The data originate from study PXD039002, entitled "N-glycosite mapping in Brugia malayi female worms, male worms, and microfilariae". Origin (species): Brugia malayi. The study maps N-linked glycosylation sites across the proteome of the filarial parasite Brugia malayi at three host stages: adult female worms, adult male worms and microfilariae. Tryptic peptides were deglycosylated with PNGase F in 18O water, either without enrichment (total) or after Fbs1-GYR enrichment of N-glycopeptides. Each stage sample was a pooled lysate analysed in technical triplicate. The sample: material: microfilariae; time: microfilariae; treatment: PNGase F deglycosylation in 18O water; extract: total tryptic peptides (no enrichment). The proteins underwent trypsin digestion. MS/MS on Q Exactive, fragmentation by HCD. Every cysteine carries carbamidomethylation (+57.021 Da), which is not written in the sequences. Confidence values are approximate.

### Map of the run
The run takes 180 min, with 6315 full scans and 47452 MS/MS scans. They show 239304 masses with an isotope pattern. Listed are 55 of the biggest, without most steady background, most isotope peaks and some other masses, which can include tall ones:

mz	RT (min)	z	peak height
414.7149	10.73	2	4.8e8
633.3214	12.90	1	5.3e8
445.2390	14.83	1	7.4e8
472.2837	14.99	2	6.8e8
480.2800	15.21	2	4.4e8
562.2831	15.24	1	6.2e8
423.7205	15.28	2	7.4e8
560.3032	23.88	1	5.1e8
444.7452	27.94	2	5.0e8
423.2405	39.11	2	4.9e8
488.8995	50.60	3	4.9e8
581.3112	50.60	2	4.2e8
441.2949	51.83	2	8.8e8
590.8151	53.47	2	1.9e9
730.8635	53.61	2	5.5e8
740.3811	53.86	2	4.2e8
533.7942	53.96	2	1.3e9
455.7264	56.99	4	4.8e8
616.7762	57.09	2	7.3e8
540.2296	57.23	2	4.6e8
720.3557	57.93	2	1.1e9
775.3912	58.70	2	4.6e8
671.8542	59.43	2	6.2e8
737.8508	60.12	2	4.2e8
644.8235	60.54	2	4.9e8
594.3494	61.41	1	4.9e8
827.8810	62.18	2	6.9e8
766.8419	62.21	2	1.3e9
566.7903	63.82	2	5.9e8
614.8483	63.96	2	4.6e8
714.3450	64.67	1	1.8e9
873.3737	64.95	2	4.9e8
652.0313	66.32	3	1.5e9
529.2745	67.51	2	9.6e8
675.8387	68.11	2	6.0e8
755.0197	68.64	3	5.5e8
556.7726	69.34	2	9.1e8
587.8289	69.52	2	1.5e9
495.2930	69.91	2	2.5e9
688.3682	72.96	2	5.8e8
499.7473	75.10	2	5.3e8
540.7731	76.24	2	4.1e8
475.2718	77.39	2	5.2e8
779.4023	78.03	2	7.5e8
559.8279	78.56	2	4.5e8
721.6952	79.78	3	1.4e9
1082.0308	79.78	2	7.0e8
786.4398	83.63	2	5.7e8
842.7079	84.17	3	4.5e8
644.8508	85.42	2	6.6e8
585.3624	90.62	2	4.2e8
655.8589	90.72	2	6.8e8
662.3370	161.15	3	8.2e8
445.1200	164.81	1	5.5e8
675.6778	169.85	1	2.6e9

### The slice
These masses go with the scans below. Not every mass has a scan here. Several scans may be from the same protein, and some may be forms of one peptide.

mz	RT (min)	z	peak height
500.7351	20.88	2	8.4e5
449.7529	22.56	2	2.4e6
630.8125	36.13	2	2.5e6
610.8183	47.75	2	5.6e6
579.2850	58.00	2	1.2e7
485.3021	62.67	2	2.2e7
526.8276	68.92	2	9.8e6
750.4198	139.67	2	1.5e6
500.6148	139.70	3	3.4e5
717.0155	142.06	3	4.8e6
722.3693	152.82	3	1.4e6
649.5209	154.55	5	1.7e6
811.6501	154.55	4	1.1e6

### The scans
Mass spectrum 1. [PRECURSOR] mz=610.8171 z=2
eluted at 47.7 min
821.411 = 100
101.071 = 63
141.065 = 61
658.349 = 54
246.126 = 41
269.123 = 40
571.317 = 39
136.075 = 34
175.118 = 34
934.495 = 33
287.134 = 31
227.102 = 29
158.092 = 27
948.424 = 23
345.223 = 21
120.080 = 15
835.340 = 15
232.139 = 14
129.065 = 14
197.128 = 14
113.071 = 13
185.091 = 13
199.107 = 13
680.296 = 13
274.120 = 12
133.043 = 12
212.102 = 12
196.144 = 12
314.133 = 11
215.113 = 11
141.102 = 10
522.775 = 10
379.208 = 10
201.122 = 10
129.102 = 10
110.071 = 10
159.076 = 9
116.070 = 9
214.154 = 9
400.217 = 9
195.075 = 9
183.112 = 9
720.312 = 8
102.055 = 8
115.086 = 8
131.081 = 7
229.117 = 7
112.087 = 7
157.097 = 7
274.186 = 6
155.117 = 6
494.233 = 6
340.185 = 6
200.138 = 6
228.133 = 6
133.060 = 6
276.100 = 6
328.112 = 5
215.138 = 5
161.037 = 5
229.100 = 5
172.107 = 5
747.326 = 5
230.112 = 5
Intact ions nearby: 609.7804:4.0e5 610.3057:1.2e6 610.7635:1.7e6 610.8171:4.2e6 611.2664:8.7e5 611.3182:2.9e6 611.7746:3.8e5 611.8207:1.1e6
Peptide: GTQIYSPEIGR 99%
Protein: U5 small nuclear ribonucleoprotein 200 kDa helicase (Bma-snrp-200, A0A0H5S2Y0)
Explained peaks: 175.118 is y1, 232.139 is y2, 345.223 is y3, 571.317 is y5, 658.349 is y6, 821.411 is y7, 934.495 is y8, 159.076 is b2, 287.134 is b3, 400.217 is b4, 158.092 is y1-NH3, 215.113 is y2-NH3, 522.775 is y9-H2O++, 141.065 is b2-H2O, 269.123 is b3-H2O, 131.081 is a2, 157.097 is SP-CO internal, 185.091 is SP internal, 199.107 is PE-CO internal, 212.102 is TQ-H2O internal, 227.102 is PE internal, 230.112 is TQ internal, 314.133 is SPE internal, 340.185 is PEI internal, 101.071 is imm(Q), 102.055 is imm(E), 112.087 is imm(R-NH3), 136.075 is imm(Y)

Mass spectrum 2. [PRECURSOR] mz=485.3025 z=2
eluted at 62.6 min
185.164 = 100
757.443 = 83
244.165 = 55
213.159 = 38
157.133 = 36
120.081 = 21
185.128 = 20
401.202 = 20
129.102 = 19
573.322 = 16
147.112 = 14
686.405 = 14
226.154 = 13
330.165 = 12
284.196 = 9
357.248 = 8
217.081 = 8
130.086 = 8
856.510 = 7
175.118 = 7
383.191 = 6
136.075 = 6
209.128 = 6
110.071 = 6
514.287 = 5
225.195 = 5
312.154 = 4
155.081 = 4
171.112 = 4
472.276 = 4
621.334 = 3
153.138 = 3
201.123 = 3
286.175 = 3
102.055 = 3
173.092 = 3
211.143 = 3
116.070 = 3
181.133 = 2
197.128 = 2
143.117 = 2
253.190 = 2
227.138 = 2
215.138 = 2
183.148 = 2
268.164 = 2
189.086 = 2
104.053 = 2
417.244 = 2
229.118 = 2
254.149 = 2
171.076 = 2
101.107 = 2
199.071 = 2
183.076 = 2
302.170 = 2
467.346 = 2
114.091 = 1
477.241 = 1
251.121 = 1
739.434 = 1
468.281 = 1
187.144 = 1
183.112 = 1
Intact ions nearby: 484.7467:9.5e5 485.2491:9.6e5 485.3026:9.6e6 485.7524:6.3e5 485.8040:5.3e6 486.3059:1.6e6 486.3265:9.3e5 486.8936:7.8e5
Peptide: LVAITDLPK 99%
Protein: U5 small nuclear ribonucleoprotein 200 kDa helicase (Bma-snrp-200, A0A0H5S2Y0)
Explained peaks: 147.112 is y1, 244.165 is y2, 357.248 is y3, 472.276 is y4, 573.322 is y5, 686.405 is y6, 757.443 is y7, 856.510 is y8, 213.159 is b2, 284.196 is b3, 129.102 is y1-H2O, 130.086 is y1-NH3, 226.154 is y2-H2O, 227.138 is y2-NH3, 739.434 is y7-H2O, 185.164 is a2, 143.117 is VA-CO internal, 157.133 is AI-CO internal, 171.112 is VA internal, 183.148 is LP-CO internal, 185.128 is AI internal, 187.144 is IT-CO internal, 189.086 is TD-CO internal, 197.128 is IT-H2O internal, 199.071 is TD-H2O internal, 201.123 is DL-CO internal, 211.143 is LP internal, 215.138 is IT internal, 217.081 is TD internal, 229.118 is DL internal, 268.164 is AIT-H2O internal, 286.175 is AIT internal, 312.154 is ITD-H2O internal, 330.165 is ITD internal, 401.202 is AITD internal, 101.107 is imm(K)

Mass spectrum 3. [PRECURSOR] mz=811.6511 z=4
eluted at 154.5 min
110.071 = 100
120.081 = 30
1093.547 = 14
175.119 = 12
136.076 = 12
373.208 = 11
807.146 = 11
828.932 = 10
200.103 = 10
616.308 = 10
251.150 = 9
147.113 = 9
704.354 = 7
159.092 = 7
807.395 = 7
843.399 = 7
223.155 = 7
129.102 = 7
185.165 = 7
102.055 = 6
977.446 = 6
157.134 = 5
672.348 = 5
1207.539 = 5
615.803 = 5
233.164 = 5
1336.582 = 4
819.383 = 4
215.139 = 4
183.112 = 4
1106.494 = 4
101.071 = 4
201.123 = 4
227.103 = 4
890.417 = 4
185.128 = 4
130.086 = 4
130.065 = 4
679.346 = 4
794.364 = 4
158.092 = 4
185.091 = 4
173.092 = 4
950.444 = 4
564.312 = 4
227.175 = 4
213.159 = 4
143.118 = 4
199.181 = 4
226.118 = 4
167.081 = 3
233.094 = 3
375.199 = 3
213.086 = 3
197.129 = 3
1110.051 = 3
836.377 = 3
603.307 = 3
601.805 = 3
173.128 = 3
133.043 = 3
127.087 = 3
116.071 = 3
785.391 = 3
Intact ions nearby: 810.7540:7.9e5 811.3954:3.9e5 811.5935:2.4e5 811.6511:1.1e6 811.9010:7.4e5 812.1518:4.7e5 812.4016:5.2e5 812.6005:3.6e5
Peptide: EMLSRPELHHILAELHETESADTVEAER as its M+1 isotope 99%
Protein: U5 small nuclear ribonucleoprotein 200 kDa helicase (Bma-snrp-200, A0A0H5S2Y0)
Explained peaks: 175.119 is y1, 375.199 is y3, 603.307 is y5, 704.354 is y6, 819.383 is y7, 890.417 is y8, 977.446 is y9, 1106.494 is y10, 1207.539 is y11, 1336.582 is y12, 950.444 is y17++, 843.399 is b7, 1093.547 is b9, 615.803 is b10++, 672.348 is b11++, 828.932 is b14++, 679.346 is b17+++, 158.092 is y1-NH3, 102.055 is a1, 233.094 is a2, 807.146 is prec-NH3++++, 157.134 is LA-CO internal, 173.128 is LS-CO internal, 183.112 is LS-H2O internal, 185.128 is LA internal, 199.181 is IL-CO internal, 201.123 is LS internal, 223.155 is LH-CO internal, 227.103 is PE internal, 227.175 is IL internal, 251.150 is LH internal, 110.071 is imm(H), 616.308 is b10++ 13C, 807.395 is prec-NH3++++ 13C

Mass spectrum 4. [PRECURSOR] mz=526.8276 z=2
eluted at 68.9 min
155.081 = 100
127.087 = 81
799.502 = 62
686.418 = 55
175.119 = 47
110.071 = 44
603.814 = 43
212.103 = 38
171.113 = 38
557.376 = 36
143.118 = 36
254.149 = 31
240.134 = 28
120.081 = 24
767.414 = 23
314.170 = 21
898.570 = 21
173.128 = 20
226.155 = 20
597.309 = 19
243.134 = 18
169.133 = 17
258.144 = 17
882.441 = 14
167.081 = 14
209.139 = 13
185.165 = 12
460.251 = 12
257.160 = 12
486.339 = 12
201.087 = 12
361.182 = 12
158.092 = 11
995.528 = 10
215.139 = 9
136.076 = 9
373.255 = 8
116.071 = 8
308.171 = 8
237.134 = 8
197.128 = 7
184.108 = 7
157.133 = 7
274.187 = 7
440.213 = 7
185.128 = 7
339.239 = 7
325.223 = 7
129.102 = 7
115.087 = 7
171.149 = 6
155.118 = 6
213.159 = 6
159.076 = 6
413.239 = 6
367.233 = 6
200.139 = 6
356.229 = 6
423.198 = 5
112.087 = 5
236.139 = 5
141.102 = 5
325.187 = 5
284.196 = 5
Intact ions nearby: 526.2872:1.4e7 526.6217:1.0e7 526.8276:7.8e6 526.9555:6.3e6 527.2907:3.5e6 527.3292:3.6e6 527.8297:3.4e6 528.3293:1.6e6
Peptide: GPVLEAIVVR 99%
Protein: U5 small nuclear ribonucleoprotein 200 kDa helicase (Bma-snrp-200, A0A0H5S2Y0)
Explained peaks: 175.119 is y1, 274.187 is y2, 373.255 is y3, 486.339 is y4, 557.376 is y5, 686.418 is y6, 799.502 is y7, 898.570 is y8, 155.081 is b2, 254.149 is b3, 367.233 is b4, 158.092 is y1-NH3, 257.160 is y2-NH3, 356.229 is y3-NH3, 236.139 is b3-H2O, 127.087 is a2, 226.155 is a3, 339.239 is a4, 157.133 is AI-CO internal, 169.133 is PV-CO internal, 185.128 is AI internal, 185.165 is VL-CO internal, 197.128 is PV internal, 201.087 is EA internal, 213.159 is VL internal, 215.139 is LE-CO internal, 243.134 is LE internal, 284.196 is AIV internal, 314.170 is LEA internal, 413.239 is VLEA internal, 112.087 is imm(R-NH3)
Probably co-isolated: VASIPNLDGIHVGER (3+), giving 171.113 is b2, 258.144 is b3, 361.182 is y3, 460.251 is y4, 597.309 is y5, 767.414 is y7, 882.441 is y8, 995.528 is y9

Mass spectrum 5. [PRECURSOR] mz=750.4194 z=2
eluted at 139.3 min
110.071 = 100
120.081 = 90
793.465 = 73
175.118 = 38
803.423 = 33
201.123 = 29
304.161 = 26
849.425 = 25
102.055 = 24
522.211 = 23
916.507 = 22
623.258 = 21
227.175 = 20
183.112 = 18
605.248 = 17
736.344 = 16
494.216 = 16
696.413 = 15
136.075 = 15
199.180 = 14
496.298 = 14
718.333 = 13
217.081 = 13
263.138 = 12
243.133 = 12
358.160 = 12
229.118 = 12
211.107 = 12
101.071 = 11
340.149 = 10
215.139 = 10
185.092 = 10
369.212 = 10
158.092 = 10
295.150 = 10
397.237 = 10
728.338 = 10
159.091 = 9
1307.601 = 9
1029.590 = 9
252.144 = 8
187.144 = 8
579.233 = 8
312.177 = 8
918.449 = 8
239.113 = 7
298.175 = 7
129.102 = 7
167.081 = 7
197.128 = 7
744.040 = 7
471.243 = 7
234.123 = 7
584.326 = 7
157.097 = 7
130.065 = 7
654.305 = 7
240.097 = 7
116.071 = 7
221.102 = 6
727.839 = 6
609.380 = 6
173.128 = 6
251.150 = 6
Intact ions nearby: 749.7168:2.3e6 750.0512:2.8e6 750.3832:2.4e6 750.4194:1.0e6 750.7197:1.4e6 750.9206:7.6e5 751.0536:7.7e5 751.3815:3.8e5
Peptide: EVELLLGLLTDER 99%
Protein: U5 small nuclear ribonucleoprotein 200 kDa helicase (Bma-snrp-200, A0A0H5S2Y0)
Explained peaks: 175.118 is y1, 304.161 is y2, 803.423 is y7, 916.507 is y8, 1029.590 is y9, 229.118 is b2, 358.160 is b3, 471.243 is b4, 584.326 is b5, 158.092 is y1-NH3, 211.107 is b2-H2O, 340.149 is b3-H2O, 102.055 is a1, 201.123 is a2

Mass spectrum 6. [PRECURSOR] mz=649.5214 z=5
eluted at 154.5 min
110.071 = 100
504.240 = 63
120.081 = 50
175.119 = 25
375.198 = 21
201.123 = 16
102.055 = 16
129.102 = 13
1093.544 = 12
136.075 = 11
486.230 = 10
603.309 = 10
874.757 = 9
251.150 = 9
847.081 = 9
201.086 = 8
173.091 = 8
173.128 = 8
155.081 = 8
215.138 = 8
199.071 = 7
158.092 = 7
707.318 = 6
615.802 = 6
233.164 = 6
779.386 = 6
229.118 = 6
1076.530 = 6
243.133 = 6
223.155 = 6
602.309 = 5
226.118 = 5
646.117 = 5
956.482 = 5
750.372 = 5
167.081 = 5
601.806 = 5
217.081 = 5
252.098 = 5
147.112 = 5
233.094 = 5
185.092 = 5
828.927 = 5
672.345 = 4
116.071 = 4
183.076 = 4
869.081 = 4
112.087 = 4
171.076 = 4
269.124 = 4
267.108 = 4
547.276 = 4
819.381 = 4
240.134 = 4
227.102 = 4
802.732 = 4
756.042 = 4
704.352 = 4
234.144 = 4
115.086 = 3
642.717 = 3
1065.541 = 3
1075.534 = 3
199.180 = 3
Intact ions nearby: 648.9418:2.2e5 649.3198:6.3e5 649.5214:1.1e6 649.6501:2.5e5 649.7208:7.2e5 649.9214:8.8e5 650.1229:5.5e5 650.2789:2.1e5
Peptide: EMLSRPELHHILAELHETESADTVEAER as its M+1 isotope 90%
Protein: U5 small nuclear ribonucleoprotein 200 kDa helicase (Bma-snrp-200, A0A0H5S2Y0)
Explained peaks: 175.119 is y1, 375.198 is y3, 504.240 is y4, 603.309 is y5, 704.352 is y6, 819.381 is y7, 956.482 is b8, 1093.544 is b9, 547.276 is b9++, 615.802 is b10++, 672.345 is b11++, 828.927 is b14++, 756.042 is b19+++, 847.081 is b22+++, 158.092 is y1-NH3, 486.230 is y4-H2O, 102.055 is a1, 233.094 is a2, 1065.541 is a9, 173.091 is AE-CO internal, 173.128 is LS-CO internal, 183.076 is AE-H2O internal, 199.071 is ES-H2O internal, 201.086 is AE internal, 201.123 is LS internal, 215.138 is EL-CO internal, 217.081 is ES internal, 223.155 is LH-CO internal, 227.102 is PE internal, 229.118 is VE internal, 243.133 is EL internal, 251.150 is LH internal, 267.108 is HE internal, 110.071 is imm(H), 112.087 is imm(R-NH3)

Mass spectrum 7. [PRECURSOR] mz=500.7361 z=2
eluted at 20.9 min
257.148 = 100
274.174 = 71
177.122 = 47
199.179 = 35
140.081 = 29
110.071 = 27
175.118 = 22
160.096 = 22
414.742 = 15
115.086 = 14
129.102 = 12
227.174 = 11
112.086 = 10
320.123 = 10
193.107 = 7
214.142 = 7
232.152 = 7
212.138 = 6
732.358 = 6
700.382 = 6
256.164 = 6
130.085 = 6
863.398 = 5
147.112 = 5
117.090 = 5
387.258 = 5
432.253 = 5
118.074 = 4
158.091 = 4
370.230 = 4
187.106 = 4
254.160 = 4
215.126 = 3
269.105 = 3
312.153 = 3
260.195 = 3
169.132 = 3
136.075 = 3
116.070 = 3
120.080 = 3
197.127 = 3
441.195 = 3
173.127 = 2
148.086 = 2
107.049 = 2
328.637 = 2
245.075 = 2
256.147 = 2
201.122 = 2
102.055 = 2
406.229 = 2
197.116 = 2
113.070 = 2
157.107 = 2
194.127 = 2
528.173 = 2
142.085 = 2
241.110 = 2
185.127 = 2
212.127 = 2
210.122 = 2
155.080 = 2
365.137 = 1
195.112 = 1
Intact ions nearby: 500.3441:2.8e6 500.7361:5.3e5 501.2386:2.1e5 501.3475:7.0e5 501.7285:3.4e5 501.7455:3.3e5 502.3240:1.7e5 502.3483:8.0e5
Peptide: HMNADGSIR 70%
Protein: U5 small nuclear ribonucleoprotein 200 kDa helicase (Bma-snrp-200, A0A0H5S2Y0), if the peptide is right
Explained peaks: 175.118 is y1, 432.253 is y4, 732.358 is y7, 863.398 is y8, 269.105 is b2, 157.107 is y1-H2O, 158.091 is y1-NH3, 365.137 is b3-H2O, 241.110 is a2, 110.071 is imm(H), 112.086 is imm(R-NH3)

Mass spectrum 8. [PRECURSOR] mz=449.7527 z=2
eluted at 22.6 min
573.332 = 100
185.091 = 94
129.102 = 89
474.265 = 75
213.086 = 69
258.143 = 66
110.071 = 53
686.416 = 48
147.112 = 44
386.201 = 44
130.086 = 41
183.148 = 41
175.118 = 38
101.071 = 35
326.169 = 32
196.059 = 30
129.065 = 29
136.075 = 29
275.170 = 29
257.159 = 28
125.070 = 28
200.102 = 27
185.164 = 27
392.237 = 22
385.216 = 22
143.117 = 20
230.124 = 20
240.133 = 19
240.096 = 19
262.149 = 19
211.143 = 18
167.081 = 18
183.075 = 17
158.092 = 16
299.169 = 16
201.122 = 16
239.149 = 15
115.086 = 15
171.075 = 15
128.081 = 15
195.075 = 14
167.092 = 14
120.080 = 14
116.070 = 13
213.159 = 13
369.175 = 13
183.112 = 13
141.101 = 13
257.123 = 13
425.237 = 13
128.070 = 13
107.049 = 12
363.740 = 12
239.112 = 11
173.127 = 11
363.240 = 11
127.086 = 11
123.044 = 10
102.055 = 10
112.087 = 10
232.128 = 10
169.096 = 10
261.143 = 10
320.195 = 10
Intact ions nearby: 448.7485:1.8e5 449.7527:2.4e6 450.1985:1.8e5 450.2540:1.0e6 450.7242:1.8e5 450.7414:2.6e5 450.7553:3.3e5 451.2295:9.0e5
Peptide: DPIVAQQK 99%
Protein: U5 small nuclear ribonucleoprotein 200 kDa helicase (Bma-snrp-200, A0A0H5S2Y0)
Explained peaks: 147.112 is y1, 275.170 is y2, 474.265 is y4, 573.332 is y5, 686.416 is y6, 392.237 is y7++, 213.086 is b2, 326.169 is b3, 425.237 is b4, 129.102 is y1-H2O, 130.086 is y1-NH3, 257.159 is y2-H2O, 258.143 is y2-NH3, 385.216 is y3-H2O, 386.201 is y3-NH3, 195.075 is b2-H2O, 185.091 is a2, 183.148 is PI-CO internal, 185.164 is IV-CO internal, 200.102 is AQ internal, 211.143 is PI internal, 213.159 is IV internal, 257.123 is QQ internal, 299.169 is VAQ internal, 101.071 is imm(Q)

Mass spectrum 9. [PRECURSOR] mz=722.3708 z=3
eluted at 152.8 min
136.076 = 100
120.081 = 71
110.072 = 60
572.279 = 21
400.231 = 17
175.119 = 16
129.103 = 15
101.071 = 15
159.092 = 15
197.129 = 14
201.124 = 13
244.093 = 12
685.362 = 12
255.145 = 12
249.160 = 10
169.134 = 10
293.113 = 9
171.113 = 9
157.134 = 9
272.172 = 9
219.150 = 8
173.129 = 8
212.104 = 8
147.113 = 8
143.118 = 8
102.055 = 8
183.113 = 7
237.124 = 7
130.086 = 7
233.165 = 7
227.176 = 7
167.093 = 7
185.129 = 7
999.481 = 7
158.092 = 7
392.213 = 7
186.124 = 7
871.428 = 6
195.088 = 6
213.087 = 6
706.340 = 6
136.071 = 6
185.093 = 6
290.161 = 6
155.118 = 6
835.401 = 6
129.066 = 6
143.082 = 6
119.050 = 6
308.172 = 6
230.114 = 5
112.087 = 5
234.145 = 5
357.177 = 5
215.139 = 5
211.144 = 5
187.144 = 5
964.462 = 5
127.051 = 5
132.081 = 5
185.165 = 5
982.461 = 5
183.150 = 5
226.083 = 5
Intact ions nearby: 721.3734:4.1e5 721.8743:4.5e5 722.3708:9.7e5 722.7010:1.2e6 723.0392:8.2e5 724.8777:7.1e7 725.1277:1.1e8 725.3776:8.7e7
Peptide: QTYEAILAYIQDAIGDQPR 95%
Protein: U5 small nuclear ribonucleoprotein 200 kDa helicase (Bma-snrp-200, A0A0H5S2Y0)
Explained peaks: 175.119 is y1, 272.172 is y2, 400.231 is y3, 572.279 is y5, 685.362 is y6, 871.428 is y8, 999.481 is y9, 230.114 is b2, 706.340 is b6, 158.092 is y1-NH3, 255.145 is y2-NH3, 982.461 is y9-NH3, 212.104 is b2-H2O, 213.087 is b2-NH3, 101.071 is a1, 357.177 is IQD internal, 102.055 is imm(E), 112.087 is imm(R-NH3), 136.076 is imm(Y)

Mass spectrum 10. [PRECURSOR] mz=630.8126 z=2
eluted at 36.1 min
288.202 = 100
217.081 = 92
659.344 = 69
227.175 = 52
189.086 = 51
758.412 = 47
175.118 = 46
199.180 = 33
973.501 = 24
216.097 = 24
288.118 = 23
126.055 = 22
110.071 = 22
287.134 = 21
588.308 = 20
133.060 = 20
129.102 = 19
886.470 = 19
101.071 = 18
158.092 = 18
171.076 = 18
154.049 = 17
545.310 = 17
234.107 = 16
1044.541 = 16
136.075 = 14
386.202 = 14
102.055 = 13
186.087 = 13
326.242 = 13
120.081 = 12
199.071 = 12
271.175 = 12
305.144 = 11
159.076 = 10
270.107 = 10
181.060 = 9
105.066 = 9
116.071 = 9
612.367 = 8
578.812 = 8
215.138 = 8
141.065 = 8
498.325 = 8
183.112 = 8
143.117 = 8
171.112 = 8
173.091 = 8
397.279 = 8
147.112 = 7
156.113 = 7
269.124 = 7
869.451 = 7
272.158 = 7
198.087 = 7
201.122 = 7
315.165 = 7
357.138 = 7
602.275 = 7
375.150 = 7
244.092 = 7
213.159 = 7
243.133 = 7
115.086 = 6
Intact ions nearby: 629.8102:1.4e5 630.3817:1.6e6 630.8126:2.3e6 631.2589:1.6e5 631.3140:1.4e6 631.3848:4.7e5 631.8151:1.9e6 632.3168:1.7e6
Peptide: SEASQVANADLR 99%
Protein: U5 small nuclear ribonucleoprotein 200 kDa helicase (Bma-snrp-200, A0A0H5S2Y0)
Explained peaks: 175.118 is y1, 288.202 is y2, 588.308 is y5, 659.344 is y6, 758.412 is y7, 886.470 is y8, 973.501 is y9, 1044.541 is y10, 217.081 is b2, 288.118 is b3, 375.150 is b4, 602.275 is b6, 158.092 is y1-NH3, 271.175 is y2-NH3, 386.202 is y3-NH3, 869.451 is y8-NH3, 199.071 is b2-H2O, 270.107 is b3-H2O, 357.138 is b4-H2O, 189.086 is a2, 141.065 is AS-H2O internal, 143.117 is VA-CO internal, 159.076 is AS internal, 171.112 is VA internal, 186.087 is AN internal, 198.087 is SQ-H2O internal, 216.097 is SQ internal, 269.124 is ASQ-H2O internal, 287.134 is ASQ internal, 315.165 is SQV internal, 101.071 is imm(Q), 102.055 is imm(E)

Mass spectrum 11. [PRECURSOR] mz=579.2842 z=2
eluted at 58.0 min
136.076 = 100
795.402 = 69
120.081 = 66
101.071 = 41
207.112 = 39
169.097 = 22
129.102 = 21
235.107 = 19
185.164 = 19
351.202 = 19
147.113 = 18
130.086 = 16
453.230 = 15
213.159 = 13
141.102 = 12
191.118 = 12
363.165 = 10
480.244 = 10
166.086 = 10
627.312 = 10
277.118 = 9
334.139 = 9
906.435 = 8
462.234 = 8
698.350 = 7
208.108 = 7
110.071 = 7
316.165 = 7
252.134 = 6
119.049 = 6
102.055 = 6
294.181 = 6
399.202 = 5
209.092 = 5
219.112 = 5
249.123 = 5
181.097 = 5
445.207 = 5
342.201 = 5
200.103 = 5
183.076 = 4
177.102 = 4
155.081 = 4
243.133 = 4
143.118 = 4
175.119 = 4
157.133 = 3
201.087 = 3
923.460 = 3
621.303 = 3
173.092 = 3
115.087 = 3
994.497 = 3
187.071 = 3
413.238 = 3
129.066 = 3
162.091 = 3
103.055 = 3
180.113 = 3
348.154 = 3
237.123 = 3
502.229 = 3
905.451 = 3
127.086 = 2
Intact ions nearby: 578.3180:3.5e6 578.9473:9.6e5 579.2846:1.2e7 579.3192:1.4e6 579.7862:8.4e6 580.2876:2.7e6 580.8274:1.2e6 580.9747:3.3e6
Peptide: YAQPAFEGFK 99%
Protein: U5 small nuclear ribonucleoprotein 200 kDa helicase (Bma-snrp-200, A0A0H5S2Y0)
Explained peaks: 147.113 is y1, 294.181 is y2, 351.202 is y3, 480.244 is y4, 627.312 is y5, 698.350 is y6, 795.402 is y7, 923.460 is y8, 462.234 is y8++, 994.497 is y9, 235.107 is b2, 363.165 is b3, 129.102 is y1-H2O, 130.086 is y1-NH3, 905.451 is y8-H2O, 906.435 is y8-NH3, 453.230 is y8-H2O++, 207.112 is a2, 141.102 is PA-CO internal, 169.097 is PA internal, 187.071 is EG internal, 191.118 is AF-CO internal, 200.103 is AQ internal, 219.112 is AF internal, 249.123 is FE-CO internal, 277.118 is FE internal, 316.165 is PAF internal, 334.139 is FEG internal, 348.154 is AFE internal, 445.207 is PAFE internal, 502.229 is PAFEG internal, 101.071 is imm(Q), 102.055 is imm(E), 120.081 is imm(F), 136.076 is imm(Y)

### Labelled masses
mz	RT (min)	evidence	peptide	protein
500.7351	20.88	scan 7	HMNADGSIR (uncertain)	Bma-snrp-200, if the peptide is right
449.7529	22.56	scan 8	DPIVAQQK	Bma-snrp-200
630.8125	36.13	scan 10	SEASQVANADLR	Bma-snrp-200
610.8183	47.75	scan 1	GTQIYSPEIGR	Bma-snrp-200
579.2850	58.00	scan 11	YAQPAFEGFK	Bma-snrp-200
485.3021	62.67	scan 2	LVAITDLPK	Bma-snrp-200
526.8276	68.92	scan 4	GPVLEAIVVR	Bma-snrp-200
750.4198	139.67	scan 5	EVELLLGLLTDER	Bma-snrp-200
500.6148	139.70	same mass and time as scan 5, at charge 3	EVELLLGLLTDER	Bma-snrp-200
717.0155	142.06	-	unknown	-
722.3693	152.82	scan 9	QTYEAILAYIQDAIGDQPR	Bma-snrp-200
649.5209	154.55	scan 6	EMLSRPELHHILAELHETESADTVEAER as its M+1 isotope	Bma-snrp-200
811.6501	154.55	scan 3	EMLSRPELHHILAELHETESADTVEAER as its M+1 isotope	Bma-snrp-200

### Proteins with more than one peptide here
- Scans 1, 2, 3, 4, 5, 6, 8, 9, 10 and 11: 9 peptides of U5 small nuclear ribonucleoprotein 200 kDa helicase (Bma-snrp-200, A0A0H5S2Y0). These scans cover residues 111-129, 156-168, 285-292, 356-383, 470-488, 634-643, 772-783 and 838-848 of its 2158 residues. Scan 7 may belong here too.